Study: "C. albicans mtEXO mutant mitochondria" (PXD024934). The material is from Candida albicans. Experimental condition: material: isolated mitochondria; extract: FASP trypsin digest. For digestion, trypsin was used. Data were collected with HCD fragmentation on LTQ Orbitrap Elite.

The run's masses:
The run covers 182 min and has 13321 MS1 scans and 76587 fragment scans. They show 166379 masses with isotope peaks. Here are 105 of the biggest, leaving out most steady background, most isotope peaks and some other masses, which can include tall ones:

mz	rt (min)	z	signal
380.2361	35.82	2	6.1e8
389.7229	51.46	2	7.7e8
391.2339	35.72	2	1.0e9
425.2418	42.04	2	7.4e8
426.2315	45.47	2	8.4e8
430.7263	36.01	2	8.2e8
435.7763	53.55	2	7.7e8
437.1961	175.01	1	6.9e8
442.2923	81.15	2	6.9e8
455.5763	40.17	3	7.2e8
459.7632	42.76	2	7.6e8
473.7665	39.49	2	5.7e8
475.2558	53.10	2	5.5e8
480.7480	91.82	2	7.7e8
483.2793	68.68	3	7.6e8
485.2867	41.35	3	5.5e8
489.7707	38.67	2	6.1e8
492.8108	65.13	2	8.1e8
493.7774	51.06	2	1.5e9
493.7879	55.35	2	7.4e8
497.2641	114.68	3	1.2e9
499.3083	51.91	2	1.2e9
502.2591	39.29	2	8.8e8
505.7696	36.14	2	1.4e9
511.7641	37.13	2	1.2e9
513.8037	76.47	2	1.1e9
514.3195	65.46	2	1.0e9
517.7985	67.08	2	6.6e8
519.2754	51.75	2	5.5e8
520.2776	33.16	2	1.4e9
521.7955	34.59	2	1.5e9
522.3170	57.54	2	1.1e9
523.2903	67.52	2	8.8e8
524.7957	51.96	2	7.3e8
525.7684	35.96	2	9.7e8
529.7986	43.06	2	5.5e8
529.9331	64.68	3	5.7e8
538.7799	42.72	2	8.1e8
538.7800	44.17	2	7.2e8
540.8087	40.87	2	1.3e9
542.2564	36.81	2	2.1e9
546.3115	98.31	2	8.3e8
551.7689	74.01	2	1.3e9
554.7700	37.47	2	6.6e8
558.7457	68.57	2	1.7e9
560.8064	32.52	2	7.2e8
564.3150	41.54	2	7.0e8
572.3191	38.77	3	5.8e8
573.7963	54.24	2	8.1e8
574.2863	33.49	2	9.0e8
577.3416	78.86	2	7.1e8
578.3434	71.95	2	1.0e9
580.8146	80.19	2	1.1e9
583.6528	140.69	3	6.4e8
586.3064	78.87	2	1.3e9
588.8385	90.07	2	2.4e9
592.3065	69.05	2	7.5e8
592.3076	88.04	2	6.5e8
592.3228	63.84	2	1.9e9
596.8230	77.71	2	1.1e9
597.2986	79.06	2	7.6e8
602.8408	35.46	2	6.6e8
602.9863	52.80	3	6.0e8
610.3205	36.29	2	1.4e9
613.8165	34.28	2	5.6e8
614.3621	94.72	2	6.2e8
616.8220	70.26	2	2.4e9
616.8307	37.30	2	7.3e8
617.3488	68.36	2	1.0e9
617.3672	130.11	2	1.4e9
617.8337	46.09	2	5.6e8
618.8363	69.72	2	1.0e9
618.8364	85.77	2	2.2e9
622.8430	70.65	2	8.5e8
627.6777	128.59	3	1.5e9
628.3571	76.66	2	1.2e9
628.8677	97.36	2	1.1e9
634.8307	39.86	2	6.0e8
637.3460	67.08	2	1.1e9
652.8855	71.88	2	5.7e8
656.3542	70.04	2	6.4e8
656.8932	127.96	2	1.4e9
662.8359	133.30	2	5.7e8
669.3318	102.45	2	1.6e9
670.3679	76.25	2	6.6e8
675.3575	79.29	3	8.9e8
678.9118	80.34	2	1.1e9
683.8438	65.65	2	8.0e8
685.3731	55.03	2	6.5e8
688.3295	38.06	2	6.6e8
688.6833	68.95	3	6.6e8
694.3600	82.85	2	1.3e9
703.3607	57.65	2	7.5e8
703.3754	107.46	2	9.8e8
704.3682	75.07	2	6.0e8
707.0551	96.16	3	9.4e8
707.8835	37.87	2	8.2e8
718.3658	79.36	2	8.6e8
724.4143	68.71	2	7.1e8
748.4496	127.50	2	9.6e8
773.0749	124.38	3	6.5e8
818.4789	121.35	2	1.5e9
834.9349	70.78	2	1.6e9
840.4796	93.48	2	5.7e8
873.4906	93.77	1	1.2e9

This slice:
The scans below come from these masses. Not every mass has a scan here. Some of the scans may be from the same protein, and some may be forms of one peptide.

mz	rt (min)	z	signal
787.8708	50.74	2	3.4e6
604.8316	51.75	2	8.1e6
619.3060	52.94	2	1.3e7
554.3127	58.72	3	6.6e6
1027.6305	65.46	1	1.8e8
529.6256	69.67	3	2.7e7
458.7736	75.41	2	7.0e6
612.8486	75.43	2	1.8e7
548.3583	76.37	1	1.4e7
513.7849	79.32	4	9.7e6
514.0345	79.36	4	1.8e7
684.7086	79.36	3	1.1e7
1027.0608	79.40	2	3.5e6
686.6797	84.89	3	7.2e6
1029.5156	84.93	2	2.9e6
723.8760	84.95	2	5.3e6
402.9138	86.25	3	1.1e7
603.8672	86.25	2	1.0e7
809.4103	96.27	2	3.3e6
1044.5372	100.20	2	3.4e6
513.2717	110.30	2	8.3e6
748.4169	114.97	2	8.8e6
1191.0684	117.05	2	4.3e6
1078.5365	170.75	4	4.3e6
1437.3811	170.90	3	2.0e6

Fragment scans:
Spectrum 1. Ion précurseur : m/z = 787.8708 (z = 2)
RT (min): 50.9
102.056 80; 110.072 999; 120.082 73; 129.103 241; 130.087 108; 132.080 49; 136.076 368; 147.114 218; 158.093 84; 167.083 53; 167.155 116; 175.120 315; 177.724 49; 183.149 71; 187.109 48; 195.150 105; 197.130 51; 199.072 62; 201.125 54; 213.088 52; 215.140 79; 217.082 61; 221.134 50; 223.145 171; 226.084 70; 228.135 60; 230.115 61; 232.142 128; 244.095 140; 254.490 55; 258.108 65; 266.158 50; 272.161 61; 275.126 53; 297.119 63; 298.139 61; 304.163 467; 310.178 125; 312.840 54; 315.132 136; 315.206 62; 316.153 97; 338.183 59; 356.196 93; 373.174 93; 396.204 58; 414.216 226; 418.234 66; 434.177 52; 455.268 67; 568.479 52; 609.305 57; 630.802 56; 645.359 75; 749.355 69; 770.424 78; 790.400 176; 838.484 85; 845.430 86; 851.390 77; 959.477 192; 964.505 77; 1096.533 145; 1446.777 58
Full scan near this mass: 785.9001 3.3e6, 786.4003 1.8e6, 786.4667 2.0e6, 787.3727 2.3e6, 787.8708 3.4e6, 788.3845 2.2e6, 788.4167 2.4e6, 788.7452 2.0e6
Possible sequences:
1. ENAYHNAELLDER isolated at M+1 99%
Fragment matches: imm. H = 110.072, y2 = 304.163, imm. Y = 136.076, y1 = 175.120, y7-H2O++ = 414.216, y8 = 959.477, y9 = 1096.533, b2 = 244.095, b3 = 315.132, y7 = 845.430, y1-NH3 = 158.093, a1 = 102.056, y5 = 645.359, b2-H2O = 226.084, b3-H2O = 297.119

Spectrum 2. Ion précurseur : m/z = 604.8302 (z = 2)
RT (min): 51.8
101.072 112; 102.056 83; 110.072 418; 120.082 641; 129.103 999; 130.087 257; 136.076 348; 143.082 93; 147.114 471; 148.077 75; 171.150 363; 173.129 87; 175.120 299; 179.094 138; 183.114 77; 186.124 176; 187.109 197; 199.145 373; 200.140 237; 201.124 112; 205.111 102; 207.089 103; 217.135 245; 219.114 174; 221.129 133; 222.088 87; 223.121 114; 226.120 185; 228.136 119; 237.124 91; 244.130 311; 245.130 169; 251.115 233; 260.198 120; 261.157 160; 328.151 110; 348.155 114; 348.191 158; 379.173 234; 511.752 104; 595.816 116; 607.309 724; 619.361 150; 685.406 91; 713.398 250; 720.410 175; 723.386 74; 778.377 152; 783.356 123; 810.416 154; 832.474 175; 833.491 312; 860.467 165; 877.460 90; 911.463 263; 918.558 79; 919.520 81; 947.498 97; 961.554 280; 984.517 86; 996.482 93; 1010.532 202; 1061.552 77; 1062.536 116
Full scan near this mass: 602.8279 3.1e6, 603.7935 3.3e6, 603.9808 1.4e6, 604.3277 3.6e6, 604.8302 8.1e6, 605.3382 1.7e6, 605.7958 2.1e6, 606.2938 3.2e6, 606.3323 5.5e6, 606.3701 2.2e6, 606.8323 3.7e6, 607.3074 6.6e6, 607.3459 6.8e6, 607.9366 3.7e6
Possible sequences:
1. RGVLESAFSNK isolated at M+1 70%
Fragment matches: y1-H2O = 129.103, imm. F = 120.082, y1 = 147.114, y2-NH3 = 244.130, y1-NH3 = 130.087, b7 = 713.398, a8 = 832.474, b8 = 860.467, y2 = 261.157, y3 = 348.191, prec-NH3++ = 595.816, b9 = 947.498, a7 = 685.406, imm. E = 102.056, b10 = 1061.552

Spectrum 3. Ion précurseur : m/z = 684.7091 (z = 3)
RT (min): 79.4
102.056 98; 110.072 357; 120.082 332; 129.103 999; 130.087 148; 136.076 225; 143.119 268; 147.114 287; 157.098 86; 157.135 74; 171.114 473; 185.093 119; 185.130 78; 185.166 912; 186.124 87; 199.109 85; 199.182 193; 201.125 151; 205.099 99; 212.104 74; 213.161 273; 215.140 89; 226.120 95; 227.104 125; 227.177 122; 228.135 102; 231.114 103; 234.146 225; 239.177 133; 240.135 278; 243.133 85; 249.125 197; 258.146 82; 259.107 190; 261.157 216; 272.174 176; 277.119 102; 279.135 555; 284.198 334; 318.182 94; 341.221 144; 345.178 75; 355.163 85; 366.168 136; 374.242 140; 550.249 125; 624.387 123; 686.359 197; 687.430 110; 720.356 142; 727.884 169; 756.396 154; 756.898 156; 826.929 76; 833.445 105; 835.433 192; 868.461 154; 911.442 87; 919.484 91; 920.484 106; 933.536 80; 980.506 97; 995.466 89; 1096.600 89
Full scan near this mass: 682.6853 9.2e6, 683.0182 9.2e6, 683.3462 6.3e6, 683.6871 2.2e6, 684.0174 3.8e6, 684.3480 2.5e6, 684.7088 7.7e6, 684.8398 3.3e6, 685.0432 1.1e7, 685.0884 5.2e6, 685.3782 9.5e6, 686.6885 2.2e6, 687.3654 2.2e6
Possible sequences:
1. VAIVGTGPGGFYTAHHLLNK 99%
Fragment matches: y1-H2O = 129.103, b2 = 171.114, imm. H = 110.072, b3 = 284.198, imm. F = 120.082, y1 = 147.114, int. VGT-H2O = 240.135, a2 = 143.119, imm. Y = 136.076, y2 = 261.157, y16++ = 835.433, y13++ = 727.884, y14++ 13C = 756.898, y14++ = 756.396, y1-NH3 = 130.087, int. LLN = 341.221, y3 = 374.242, y5 = 624.387, y9 = 1096.600, int. VGT = 258.146, y8 = 933.536, int. GPG = 212.104

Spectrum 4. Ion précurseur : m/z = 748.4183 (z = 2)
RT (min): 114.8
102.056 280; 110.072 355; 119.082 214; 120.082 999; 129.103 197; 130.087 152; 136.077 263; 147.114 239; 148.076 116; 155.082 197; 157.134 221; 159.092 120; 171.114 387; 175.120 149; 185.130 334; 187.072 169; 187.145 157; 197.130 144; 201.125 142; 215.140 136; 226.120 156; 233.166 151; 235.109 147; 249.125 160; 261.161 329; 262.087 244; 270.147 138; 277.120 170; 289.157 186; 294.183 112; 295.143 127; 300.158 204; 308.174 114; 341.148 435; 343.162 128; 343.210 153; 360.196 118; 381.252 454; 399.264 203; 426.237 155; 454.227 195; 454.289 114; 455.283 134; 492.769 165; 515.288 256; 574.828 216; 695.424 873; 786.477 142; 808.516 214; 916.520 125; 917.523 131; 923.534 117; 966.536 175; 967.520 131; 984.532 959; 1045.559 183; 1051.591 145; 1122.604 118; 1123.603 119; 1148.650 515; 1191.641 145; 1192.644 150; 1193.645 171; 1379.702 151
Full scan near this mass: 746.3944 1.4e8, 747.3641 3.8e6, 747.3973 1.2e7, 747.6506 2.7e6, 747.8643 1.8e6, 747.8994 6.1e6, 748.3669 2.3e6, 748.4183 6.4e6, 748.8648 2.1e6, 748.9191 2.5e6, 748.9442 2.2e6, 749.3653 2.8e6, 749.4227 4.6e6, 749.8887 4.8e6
Possible sequences:
1. FSIPGADLPGVVPAR 99%
Fragment matches: imm. F = 120.082, y7 = 695.424, y12 = 1148.650, int. PGAD = 341.148, y12++ = 574.828, y8 = 808.516, int. ADL = 300.158, int. PGA = 226.120, y3 = 343.210, y1 = 175.120, b2 = 235.109, y11 = 1051.591, y9 = 923.534

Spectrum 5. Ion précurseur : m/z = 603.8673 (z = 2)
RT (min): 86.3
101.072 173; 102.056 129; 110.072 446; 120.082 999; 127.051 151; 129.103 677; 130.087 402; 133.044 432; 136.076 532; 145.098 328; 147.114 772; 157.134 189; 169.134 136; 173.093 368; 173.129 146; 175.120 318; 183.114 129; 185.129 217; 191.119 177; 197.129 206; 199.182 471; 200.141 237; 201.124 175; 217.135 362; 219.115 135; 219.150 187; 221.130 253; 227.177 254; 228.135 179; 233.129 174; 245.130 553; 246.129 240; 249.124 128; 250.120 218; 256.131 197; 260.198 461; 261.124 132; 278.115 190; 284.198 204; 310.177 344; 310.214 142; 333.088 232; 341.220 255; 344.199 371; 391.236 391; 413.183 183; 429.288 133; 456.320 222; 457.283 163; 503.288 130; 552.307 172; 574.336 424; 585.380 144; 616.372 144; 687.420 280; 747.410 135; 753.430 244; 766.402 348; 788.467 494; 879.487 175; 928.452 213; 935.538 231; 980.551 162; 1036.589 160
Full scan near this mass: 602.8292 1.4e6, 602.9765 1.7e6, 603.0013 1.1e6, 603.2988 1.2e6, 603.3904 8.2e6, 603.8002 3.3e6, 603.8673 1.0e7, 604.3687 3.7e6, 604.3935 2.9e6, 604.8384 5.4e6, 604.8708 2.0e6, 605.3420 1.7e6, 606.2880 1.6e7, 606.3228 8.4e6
Possible sequences:
1. LLNLHLENLK 99%
Fragment matches: y1 = 147.114, y1-H2O = 129.103, a2 = 199.182, y2 = 260.198, imm. H = 110.072, b5-NH3 = 574.336, y1-NH3 = 130.087, b6-NH3 = 687.420, b3 = 341.220, b2 = 227.177, y6 = 753.430, y8 = 980.551, y5 = 616.372, y4 = 503.288, imm. E = 102.056

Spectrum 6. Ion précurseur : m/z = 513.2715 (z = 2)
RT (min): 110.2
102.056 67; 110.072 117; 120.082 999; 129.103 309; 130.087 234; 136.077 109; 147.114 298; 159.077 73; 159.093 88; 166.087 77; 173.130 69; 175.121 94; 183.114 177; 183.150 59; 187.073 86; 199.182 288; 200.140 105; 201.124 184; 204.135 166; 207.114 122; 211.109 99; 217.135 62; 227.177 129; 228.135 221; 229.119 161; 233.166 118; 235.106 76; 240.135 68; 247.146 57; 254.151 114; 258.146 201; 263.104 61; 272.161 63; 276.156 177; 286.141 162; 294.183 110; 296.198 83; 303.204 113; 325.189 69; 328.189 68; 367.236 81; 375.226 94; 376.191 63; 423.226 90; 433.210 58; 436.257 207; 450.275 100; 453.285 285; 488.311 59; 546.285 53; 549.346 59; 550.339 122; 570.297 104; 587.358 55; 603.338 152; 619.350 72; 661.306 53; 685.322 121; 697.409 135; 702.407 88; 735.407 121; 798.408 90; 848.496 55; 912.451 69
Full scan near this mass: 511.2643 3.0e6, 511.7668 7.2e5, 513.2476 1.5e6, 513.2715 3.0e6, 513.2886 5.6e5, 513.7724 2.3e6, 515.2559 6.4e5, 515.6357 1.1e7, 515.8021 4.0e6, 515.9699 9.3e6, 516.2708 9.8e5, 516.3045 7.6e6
Possible sequences:
1. LNIDFFEK 99%
Fragment matches: imm. F = 120.082, y1-H2O = 129.103, y1 = 147.114, y1-NH3 = 130.087, b2 = 228.135, y2-H2O = 258.146, y2 = 276.156, y5 = 685.322, a2 = 200.140, y4 = 570.297, b2-NH3 = 211.109, y3 = 423.226, y6 = 798.408, y7 = 912.451, imm. E = 102.056, int. IDF = 376.191

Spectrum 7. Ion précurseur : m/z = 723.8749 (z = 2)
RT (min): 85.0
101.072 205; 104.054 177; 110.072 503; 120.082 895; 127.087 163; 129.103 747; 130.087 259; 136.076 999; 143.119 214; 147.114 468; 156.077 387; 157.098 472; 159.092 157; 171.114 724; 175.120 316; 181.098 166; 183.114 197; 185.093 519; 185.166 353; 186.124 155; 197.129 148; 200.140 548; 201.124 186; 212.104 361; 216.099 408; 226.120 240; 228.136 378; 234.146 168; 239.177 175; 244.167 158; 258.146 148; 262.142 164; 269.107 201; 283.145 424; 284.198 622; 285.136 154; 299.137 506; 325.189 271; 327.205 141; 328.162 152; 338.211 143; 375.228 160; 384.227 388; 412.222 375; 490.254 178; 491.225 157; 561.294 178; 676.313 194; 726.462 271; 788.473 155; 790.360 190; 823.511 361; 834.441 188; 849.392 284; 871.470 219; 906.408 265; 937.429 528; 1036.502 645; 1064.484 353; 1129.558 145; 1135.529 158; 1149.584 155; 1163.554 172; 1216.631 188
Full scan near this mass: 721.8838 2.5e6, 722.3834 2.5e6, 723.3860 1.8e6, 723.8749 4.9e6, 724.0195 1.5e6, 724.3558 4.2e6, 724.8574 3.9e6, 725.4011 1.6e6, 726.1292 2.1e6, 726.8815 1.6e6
Relative to scan 3, this peptide measures about 605.37 Da lighter. Shared peaks include scan 3's b2 and b3. Moved by the same mass: that scan's y8 to 328.162 (y3 here), y9 to 491.225 (y4 here).
Possible sequences:
1. VAIVGTGPGGFYTAH 99%
Fragment matches: imm. Y = 136.076, imm. F = 120.082, b2 = 171.114, b3 = 284.198, imm. H = 110.072, int. GTG = 216.099, y1 = 156.077, int. GPG = 212.104, y11 = 1064.484, y8 = 849.392, y9 = 906.408, a2 = 143.119, y12 = 1163.554, y4 = 491.225, y3 = 328.162, int. VGT = 258.146

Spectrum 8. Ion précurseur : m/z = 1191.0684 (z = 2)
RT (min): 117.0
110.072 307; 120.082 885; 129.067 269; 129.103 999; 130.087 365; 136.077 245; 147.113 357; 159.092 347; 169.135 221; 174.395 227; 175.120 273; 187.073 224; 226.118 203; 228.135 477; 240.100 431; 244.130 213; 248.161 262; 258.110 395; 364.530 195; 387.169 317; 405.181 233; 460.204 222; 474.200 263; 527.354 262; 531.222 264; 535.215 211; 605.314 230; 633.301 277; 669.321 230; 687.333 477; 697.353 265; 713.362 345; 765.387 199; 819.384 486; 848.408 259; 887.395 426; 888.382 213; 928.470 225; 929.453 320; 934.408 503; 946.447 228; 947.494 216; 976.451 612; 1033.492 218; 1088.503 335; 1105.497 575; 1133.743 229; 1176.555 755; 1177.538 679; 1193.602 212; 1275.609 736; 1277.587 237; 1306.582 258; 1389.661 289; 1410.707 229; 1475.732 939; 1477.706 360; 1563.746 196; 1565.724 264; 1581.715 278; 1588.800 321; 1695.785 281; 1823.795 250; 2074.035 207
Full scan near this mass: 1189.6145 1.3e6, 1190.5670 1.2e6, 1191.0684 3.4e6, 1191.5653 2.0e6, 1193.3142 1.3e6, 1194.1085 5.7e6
Possible sequences:
1. INSDKELEFSNAVDWGNWEK 90%
Fragment matches: y1-H2O = 129.103, imm. F = 120.082, y16++ = 976.451, y7 = 934.408, y6 = 819.384, b2 = 228.135, b6 = 687.333, y1-NH3 = 130.087, y1 = 147.113, imm. W = 159.092, b8 = 929.453, y13 = 1581.715, y5 = 633.301, y15 = 1823.795, b11 = 1277.587, b6-H2O = 669.321, int. SDKE = 460.204, y8 = 1033.492
Likely interfering peptide: EQFSGENISIVAEGANEEDLTK (2+, m/z 1190.56): y2 = 248.161, b2 = 258.110, b3 = 405.181, y5 = 605.314, y7 = 848.408, y12 = 1275.609, y14 = 1475.732

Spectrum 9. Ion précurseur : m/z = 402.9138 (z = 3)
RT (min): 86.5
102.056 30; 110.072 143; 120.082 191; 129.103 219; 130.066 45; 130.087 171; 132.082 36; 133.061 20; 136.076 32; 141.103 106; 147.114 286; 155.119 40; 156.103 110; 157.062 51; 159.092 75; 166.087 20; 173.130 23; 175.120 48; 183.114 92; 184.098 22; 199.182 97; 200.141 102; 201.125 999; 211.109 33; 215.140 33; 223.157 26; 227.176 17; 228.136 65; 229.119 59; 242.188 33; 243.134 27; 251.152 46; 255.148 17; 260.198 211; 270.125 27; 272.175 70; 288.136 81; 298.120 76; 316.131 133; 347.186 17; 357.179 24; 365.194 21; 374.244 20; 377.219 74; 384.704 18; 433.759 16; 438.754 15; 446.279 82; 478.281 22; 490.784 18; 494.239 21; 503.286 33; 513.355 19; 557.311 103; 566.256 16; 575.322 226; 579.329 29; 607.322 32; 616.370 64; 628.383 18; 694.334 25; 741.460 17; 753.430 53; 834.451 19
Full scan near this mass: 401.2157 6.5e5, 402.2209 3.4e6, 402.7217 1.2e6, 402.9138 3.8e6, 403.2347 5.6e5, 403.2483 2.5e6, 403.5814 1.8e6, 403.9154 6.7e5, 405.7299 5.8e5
The same neutral mass as scan 5, at another charge and at about the same time. The peaks in common include scan 5's b2, y1, y2, y4, y5 and y6.
Possible sequences:
1. LLNLHLENLK 99%
Fragment matches: y1 = 147.114, y1-H2O = 129.103, y2 = 260.198, y1-NH3 = 130.087, imm. H = 110.072, a2 = 199.182, y6++ = 377.219, y5 = 616.370, y6 = 753.430, y2-H2O = 242.188, y4 = 503.286, imm. E = 102.056, int. LEN = 357.179, int. LNLH = 478.281, int. HLEN = 494.239, int. NLH = 365.194, y3 = 374.244, y8++ = 490.784, b2 = 227.176, y7++ = 433.759

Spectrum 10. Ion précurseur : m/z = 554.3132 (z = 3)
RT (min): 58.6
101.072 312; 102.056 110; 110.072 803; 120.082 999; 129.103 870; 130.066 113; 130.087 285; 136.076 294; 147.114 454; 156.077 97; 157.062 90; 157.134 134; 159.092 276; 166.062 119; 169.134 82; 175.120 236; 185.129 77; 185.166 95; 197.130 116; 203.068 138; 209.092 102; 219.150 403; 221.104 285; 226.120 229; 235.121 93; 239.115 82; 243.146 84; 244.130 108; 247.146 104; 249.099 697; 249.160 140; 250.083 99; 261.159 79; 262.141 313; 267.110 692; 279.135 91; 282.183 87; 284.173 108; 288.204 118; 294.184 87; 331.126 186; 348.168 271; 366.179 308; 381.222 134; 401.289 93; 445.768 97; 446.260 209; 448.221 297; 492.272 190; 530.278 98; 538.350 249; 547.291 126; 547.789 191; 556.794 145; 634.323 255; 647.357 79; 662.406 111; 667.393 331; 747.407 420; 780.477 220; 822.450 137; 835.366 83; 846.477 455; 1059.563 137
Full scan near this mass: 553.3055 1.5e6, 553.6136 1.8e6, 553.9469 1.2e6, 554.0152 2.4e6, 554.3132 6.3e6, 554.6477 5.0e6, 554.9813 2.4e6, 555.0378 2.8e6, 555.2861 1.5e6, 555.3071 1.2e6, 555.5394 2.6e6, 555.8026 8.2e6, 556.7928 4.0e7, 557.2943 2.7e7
Possible sequences:
1. FVINKPANDPLAPHK 85%
Fragment matches: imm. F = 120.082, y1-H2O = 129.103, imm. H = 110.072, y1 = 147.114, a2 = 219.150, y1-NH3 = 130.087, y10 = 1059.563, y3 = 381.222, y6 = 662.406, y2 = 284.173, b2 = 247.146, int. PLA = 282.183

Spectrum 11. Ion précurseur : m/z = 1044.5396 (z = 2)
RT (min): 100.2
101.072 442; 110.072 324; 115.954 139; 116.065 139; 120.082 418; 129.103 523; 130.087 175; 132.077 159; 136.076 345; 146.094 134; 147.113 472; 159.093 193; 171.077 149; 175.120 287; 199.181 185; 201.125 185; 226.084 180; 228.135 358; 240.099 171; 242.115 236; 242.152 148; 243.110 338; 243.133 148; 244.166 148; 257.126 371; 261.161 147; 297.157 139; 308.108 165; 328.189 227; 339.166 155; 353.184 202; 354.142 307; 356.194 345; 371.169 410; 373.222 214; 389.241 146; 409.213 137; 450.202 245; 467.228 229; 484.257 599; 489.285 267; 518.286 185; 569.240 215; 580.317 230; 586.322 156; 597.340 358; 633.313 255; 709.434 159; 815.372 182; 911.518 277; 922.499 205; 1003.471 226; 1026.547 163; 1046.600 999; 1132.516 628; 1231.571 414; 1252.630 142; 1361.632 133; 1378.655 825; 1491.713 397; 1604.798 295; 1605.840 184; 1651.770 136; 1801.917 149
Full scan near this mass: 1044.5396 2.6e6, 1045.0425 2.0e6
Possible sequences:
1. INQQLLFVENQQDELEK 99%
Fragment matches: y11 = 1378.655, y9 = 1132.516, b4 = 484.257, y1-H2O = 129.103, y1 = 147.113, imm. Q = 101.072, imm. F = 120.082, y10 = 1231.571, int. NQQ = 371.169, b2 = 228.135, b5 = 597.340, b3 = 356.194, y5 = 633.313, b5-NH3 = 580.317, b4-NH3 = 467.228, y8 = 1003.471, y4 = 518.286, y1-NH3 = 130.087, b3-NH3 = 339.166, y3 = 389.241, y11-NH3 = 1361.632

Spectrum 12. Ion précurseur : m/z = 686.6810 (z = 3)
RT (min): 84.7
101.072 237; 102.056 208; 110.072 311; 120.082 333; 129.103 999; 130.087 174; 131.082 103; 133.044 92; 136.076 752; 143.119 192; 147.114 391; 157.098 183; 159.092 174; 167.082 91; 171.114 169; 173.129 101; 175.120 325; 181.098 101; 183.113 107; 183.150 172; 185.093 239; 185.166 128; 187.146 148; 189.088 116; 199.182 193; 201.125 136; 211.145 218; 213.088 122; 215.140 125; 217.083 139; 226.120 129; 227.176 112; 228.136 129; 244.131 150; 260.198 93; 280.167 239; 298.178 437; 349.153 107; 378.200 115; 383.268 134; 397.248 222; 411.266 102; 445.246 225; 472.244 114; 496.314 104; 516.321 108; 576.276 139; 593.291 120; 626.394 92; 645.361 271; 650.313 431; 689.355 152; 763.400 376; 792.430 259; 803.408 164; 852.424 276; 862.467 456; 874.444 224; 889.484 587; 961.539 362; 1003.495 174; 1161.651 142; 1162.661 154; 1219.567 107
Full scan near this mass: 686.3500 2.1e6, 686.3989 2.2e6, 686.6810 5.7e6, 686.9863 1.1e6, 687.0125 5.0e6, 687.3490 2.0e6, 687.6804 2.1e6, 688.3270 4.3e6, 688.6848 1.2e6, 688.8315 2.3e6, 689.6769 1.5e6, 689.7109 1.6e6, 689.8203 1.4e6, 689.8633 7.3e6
Possible sequences:
1. KDDIKPDENNPFEEIVR 90%
Fragment matches: y7 = 889.484, imm. F = 120.082, y1 = 175.120, y5 = 645.361, y6 = 792.430, y7++ = 445.246, imm. E = 102.056, b2 = 244.131, b10-H2O++ = 576.276, b2-H2O = 226.120, b4 = 472.244, y4 = 516.321
Likely interfering peptide: LPSIVVIGSQSSGK (2+, m/z 686.40): y1 = 147.114, b2 = 211.145, b3 = 298.178, y4 = 378.200, b4 = 411.266, y6 = 593.291, y7 = 650.313, y8 = 763.400, y9 = 862.467, y10 = 961.539, y12 = 1161.651

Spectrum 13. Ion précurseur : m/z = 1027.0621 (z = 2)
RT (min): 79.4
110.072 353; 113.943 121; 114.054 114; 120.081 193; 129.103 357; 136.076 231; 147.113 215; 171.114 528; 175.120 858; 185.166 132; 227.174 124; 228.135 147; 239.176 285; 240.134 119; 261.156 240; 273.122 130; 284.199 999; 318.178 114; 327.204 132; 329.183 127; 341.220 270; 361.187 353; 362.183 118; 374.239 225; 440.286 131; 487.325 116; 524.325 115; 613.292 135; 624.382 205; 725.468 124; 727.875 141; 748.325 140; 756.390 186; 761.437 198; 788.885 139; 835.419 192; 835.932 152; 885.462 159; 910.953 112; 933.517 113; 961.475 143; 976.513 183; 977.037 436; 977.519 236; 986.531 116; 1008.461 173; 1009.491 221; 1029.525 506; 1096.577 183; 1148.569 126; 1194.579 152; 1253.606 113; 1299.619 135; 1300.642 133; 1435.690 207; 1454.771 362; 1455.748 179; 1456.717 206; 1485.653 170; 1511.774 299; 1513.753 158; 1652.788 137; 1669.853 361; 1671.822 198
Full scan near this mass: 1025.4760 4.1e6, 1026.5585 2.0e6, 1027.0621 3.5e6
Possible sequences:
1. VAIVGTGPGGFYTAHHLLNK isolated at M+1 99%
Fragment matches: b3 = 284.199, b2 = 171.114, y19++ = 977.037, y13 = 1454.771, y16 = 1669.853, y1-H2O = 129.103, imm. H = 110.072, y14 = 1511.774, int. LLN = 341.220, y2 = 261.156, imm. Y = 136.076, y3 = 374.239, y1 = 147.113, y5 = 624.382, y6 = 761.437, imm. F = 120.081, y16++ = 835.419, y14++ = 756.390, y9 = 1096.577, int. LN = 228.135, y13++ = 727.875, y16-NH3 = 1652.788, b5 = 440.286, int. LL = 227.174, y4 = 487.325, y8 = 933.517

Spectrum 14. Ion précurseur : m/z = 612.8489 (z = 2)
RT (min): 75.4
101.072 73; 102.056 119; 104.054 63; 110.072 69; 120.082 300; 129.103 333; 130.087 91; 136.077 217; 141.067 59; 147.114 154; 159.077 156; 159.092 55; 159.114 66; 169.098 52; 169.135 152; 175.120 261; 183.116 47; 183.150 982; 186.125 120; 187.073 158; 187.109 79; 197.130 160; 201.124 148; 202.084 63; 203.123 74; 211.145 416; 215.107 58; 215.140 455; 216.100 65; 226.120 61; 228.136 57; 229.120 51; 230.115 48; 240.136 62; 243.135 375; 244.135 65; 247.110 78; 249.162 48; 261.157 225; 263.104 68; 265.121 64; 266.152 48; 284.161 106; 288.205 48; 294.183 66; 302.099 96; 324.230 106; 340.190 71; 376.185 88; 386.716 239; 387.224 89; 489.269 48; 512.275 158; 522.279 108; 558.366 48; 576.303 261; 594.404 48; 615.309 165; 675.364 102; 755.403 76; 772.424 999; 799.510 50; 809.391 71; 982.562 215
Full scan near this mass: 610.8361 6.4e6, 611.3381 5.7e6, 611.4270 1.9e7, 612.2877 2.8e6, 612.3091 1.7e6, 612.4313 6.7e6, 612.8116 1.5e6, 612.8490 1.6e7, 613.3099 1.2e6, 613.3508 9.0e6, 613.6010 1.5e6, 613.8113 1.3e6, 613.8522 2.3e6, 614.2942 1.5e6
Possible sequences:
1. IEPIPVSIDNK 99%
Fragment matches: y7 = 772.424, a2 = 215.140, b2 = 243.135, y1-H2O = 129.103, y5 = 576.303, y7++ = 386.716, y2 = 261.157, y9 = 982.562, int. PVSID = 512.275, y1 = 147.114, imm. E = 102.056, int. PVS = 284.161, y1-NH3 = 130.087, y3 = 376.185, y7-NH3 = 755.403, b3 = 340.190, int. PVS-H2O = 266.152, y4 = 489.269

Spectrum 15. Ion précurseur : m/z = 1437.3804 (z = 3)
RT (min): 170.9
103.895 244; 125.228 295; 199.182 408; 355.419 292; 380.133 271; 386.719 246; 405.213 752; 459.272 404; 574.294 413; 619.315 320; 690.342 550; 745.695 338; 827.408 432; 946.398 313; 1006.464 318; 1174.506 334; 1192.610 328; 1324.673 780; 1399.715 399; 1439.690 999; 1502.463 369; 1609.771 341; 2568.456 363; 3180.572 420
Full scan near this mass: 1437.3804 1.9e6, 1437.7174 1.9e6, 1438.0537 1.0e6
Possible sequences:
1. ILDNYEQQADILLNNMELNNNEVVNAPSSLIHAVDGSNK isolated at M+1 35%
2. ILDN(deam)YEQQADILLNNMELNNNEVVNAPSSLIHAVDGSNK 5%
Deamidation and a 13C precursor both add about 1 Da.
Fragment matches, assuming the first: y4 = 405.213, y7 = 690.342, y8 = 827.408, a2 = 199.182, b5 = 619.315

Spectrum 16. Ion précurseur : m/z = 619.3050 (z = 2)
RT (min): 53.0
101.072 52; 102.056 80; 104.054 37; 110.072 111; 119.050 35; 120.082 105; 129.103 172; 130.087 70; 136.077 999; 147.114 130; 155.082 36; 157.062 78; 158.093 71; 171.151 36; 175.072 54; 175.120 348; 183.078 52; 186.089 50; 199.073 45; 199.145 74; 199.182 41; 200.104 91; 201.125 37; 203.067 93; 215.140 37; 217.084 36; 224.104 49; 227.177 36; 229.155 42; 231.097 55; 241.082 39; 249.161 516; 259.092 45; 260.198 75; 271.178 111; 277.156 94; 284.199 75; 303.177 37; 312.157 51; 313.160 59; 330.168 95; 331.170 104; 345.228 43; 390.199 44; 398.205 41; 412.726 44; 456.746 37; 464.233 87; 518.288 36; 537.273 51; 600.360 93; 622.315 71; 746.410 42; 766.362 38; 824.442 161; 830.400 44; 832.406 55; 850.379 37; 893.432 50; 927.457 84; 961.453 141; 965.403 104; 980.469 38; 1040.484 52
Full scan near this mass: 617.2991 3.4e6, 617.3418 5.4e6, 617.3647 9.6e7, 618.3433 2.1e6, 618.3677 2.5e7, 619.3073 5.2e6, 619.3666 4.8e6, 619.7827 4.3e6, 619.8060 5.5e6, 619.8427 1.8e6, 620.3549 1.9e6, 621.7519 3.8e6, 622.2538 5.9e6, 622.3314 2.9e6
Possible sequences:
1. YIENAEEELK 99%
Fragment matches: imm. Y = 136.077, a2 = 249.161, y1-H2O = 129.103, y8 = 961.453, y1 = 147.114, b2 = 277.156, imm. E = 102.056, y2 = 260.198, y1-NH3 = 130.087, y7 = 832.406, y4 = 518.288

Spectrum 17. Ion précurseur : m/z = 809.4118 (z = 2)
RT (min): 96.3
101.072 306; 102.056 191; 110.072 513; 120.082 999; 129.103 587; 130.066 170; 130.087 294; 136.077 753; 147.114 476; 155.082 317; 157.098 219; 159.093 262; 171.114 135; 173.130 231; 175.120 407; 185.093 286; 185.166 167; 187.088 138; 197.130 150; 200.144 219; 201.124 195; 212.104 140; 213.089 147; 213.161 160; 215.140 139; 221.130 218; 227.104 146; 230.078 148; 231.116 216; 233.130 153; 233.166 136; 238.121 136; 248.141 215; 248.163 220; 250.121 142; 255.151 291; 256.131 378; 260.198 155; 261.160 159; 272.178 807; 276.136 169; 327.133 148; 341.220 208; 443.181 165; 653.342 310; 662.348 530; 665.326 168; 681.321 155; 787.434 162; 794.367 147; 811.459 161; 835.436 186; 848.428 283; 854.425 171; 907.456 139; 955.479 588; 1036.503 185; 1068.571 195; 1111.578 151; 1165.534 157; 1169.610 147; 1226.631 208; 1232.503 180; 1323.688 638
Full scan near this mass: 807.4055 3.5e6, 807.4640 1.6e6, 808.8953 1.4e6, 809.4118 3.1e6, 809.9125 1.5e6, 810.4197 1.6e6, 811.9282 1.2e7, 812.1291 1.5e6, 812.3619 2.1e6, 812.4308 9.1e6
Possible sequences:
1. SPEEFIQGENNLLK 90%
Fragment matches: imm. F = 120.082, y1-H2O = 129.103, y1 = 147.114, imm. Q = 101.072, y1-NH3 = 130.087, b2 = 185.093, a2 = 157.098, imm. E = 102.056, b4 = 443.181, y7 = 787.434, y2 = 260.198

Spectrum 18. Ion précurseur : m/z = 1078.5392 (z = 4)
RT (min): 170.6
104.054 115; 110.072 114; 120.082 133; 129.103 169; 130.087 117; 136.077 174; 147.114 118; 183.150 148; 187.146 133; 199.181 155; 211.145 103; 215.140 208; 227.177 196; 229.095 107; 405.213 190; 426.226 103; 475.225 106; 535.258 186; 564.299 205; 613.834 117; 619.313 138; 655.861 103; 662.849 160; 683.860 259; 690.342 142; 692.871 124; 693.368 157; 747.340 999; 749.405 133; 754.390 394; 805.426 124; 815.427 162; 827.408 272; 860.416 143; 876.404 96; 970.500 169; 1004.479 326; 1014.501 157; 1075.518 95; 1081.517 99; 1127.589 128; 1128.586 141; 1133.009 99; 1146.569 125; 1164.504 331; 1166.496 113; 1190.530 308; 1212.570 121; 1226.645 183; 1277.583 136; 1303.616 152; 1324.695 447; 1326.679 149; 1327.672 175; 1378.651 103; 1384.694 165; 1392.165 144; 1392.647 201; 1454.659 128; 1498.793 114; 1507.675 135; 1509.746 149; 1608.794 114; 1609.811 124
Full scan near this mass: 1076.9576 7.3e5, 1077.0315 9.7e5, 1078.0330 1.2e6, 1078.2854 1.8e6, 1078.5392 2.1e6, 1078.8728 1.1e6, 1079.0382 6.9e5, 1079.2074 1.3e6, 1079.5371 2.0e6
Possible sequences:
1. ILDNYEQQADILLNNMELNNNEVVNAPSSLIHAVDGSNK isolated at M+2 70%
2. ILDNYEQQADILLNNMELNNNEVVN(deam)APSSLIHAVDGSNK isolated at M+1 10%
Deamidation and a 13C precursor both add about 1 Da.
Fragment matches, assuming the first: y13 = 1324.695, b8 = 1004.479, b10 = 1190.530, y8 = 827.408, b2 = 227.177, y4 = 405.213, imm. Y = 136.077, y1-H2O = 129.103, y13++ = 662.849, a2 = 199.181, b11 = 1303.616, y15 = 1509.746, y7 = 690.342, b5 = 619.313, y22++ = 1146.569, y1 = 147.114, y1-NH3 = 130.087, imm. M = 104.054, y30-H2O++ = 1608.794, imm. H = 110.072, y21-NH3++ = 1081.517, b7 = 876.404, b9 = 1075.518

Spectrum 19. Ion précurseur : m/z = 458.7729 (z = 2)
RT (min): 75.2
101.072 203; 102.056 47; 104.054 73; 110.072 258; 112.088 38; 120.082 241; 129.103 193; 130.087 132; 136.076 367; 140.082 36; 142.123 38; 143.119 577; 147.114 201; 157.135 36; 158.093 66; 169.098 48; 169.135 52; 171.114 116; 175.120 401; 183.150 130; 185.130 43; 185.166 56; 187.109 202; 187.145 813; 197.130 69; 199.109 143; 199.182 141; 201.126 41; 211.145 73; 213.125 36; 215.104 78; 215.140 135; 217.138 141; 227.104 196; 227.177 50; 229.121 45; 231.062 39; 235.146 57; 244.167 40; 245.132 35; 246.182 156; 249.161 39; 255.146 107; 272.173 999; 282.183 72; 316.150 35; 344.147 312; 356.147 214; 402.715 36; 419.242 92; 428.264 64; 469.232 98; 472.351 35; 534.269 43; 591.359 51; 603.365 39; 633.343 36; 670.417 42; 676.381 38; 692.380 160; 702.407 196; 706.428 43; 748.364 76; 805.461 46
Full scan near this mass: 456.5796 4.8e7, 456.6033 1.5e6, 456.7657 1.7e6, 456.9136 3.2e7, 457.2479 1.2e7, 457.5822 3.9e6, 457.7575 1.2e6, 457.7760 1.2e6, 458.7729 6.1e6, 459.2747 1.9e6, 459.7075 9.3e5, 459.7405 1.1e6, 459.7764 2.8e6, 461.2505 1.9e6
Possible sequences:
1. TLDDLIVK 99%
Fragment matches: a2 = 187.145, y1 = 147.114, y6 = 702.407, y1-H2O = 129.103, y2 = 246.182, b2 = 215.140, y1-NH3 = 130.087, b2-H2O = 197.130, y4 = 472.351

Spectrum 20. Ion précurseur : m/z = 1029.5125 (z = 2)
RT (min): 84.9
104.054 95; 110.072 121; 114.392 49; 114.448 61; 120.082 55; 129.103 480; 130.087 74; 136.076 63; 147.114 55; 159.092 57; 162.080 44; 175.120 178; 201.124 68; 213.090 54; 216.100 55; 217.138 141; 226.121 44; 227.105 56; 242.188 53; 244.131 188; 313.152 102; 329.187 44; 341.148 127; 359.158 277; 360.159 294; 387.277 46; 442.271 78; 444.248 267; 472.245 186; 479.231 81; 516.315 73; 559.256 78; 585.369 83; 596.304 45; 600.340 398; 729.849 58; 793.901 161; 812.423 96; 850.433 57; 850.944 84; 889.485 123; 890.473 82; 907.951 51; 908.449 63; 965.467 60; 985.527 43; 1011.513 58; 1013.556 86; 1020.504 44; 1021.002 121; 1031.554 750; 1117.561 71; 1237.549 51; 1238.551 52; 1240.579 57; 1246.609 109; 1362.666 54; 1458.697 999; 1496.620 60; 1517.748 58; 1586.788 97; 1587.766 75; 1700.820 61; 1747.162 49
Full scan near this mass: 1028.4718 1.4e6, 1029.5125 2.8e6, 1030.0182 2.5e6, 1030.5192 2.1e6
The same neutral mass as scan 12, in a different charge state and at about the same time. Recurring here: scan 12's b2, b4, y1, y4 and y7.
Possible sequences:
1. KDDIKPDENNPFEEIVR 99%
Fragment matches: y12 = 1458.697, b5 = 600.340, b3 = 359.158, a4 = 444.248, b2 = 244.131, b4 = 472.245, y1 = 175.120, y13++ = 793.901, b3-H2O = 341.148, y7 = 889.485, prec-NH3++ = 1021.002, y10 = 1246.609, y13 = 1586.788, b7 = 812.423, y4 = 516.315, y9 = 1117.561, y15++ 13C = 908.449, y16++ = 965.467, y12++ = 729.849, y14++ = 850.433, b2-NH3 = 227.105, imm. F = 120.082, int. PD = 213.090, int. IK = 242.188, y15++ = 907.951, y3 = 387.277, prec-H2O++ = 1020.504, b2-H2O = 226.121, y8-H2O = 985.527

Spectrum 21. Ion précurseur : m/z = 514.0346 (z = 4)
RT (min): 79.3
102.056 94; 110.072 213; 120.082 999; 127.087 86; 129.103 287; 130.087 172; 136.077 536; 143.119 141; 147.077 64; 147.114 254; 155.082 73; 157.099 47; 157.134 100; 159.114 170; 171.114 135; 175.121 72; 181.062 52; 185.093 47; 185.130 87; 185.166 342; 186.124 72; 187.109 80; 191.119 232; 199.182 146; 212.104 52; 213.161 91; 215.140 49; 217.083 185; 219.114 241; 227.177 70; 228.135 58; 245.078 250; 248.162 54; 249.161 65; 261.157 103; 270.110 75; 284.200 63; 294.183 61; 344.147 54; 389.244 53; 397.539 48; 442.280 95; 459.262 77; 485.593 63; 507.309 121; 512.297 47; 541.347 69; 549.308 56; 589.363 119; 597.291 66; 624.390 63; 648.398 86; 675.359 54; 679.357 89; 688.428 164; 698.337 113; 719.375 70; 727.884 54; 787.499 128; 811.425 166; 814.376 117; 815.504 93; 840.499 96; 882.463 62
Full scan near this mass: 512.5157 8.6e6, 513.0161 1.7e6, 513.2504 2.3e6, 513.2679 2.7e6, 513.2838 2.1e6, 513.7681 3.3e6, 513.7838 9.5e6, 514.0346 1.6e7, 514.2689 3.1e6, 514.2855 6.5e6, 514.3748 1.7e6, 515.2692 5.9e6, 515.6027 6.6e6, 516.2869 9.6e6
Possible sequences:
1. VAIVGTGPGGFYTAHHLLNK isolated at M+1 90%
Fragment matches: imm. F = 120.082, imm. Y = 136.077, y1-H2O = 129.103, y1 = 147.114, imm. H = 110.072, y1-NH3 = 130.087, a2 = 143.119, b2 = 171.114, y2 = 261.157, y12++ = 679.357, y13-NH3++ = 719.375, b3 = 284.200, y5 = 624.390, y13+++ = 485.593, y13++ = 727.884, int. GPG = 212.104

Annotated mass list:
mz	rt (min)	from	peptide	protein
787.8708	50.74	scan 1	ENAYHNAELLDER isolated at M+1	NSP1
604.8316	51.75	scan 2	RGVLESAFSNK isolated at M+1 (uncertain)	NADPH:adrenodoxin oxidoreductase, mitochondrial (A0A8H6F6V5), if the peptide is right
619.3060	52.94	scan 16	YIENAEEELK	NSP1
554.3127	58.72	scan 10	FVINKPANDPLAPHK	NADPH:adrenodoxin oxidoreductase, mitochondrial (A0A8H6F6V5)
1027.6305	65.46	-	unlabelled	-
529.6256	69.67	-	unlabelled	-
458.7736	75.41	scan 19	TLDDLIVK	NSP1
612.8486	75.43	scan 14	IEPIPVSIDNK	NSP1
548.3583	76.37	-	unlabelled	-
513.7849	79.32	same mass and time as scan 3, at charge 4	VAIVGTGPGGFYTAHHLLNK	NADPH:adrenodoxin oxidoreductase, mitochondrial (A0A8H6F6V5)
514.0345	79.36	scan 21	VAIVGTGPGGFYTAHHLLNK isolated at M+1	NADPH:adrenodoxin oxidoreductase, mitochondrial (A0A8H6F6V5)
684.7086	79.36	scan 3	VAIVGTGPGGFYTAHHLLNK	NADPH:adrenodoxin oxidoreductase, mitochondrial (A0A8H6F6V5)
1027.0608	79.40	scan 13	VAIVGTGPGGFYTAHHLLNK isolated at M+1	NADPH:adrenodoxin oxidoreductase, mitochondrial (A0A8H6F6V5)
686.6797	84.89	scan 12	KDDIKPDENNPFEEIVR	NSP1
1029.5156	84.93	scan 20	KDDIKPDENNPFEEIVR	NSP1
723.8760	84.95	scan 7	VAIVGTGPGGFYTAH	NADPH:adrenodoxin oxidoreductase, mitochondrial (A0A8H6F6V5)
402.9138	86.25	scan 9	LLNLHLENLK	NSP1
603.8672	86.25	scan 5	LLNLHLENLK	NSP1
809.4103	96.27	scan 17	SPEEFIQGENNLLK	NADPH:adrenodoxin oxidoreductase, mitochondrial (A0A8H6F6V5)
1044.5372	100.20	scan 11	INQQLLFVENQQDELEK	NSP1
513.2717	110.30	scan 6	LNIDFFEK	NADPH:adrenodoxin oxidoreductase, mitochondrial (A0A8H6F6V5)
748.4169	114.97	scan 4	FSIPGADLPGVVPAR	NADPH:adrenodoxin oxidoreductase, mitochondrial (A0A8H6F6V5)
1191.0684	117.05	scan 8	INSDKELEFSNAVDWGNWEK	NADPH:adrenodoxin oxidoreductase, mitochondrial (A0A8H6F6V5)
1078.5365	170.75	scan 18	ILDNYEQQADILLNNMELNNNEVVNAPSSLIHAVDGSNK isolated at M+2 (uncertain)	NSP1, if the peptide is right
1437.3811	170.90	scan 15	ILDNYEQQADILLNNMELNNNEVVNAPSSLIHAVDGSNK isolated at M+1 (only a guess)	NSP1, if the peptide is right

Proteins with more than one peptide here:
- Scans 1, 5, 9, 11, 12, 14, 16, 19 and 20: 7 peptides of Nucleoporin NSP1 (NSP1, A0A1D8PGV7). These scans cover residues 456-474, 524-540, 613-625 and 668-704 of its 718 residues. Scans 15 and 18 may belong here too.
- Scans 3, 4, 6, 7, 8, 10, 13, 17 and 21: 7 peptides of NADPH:adrenodoxin oxidoreductase, mitochondrial (FOB64_000988, A0A8H6F6V5). These scans cover residues 19-38, 45-52, 131-145, 295-308, 312-326 and 433-452 of its 482 residues. Scan 2 may belong here too.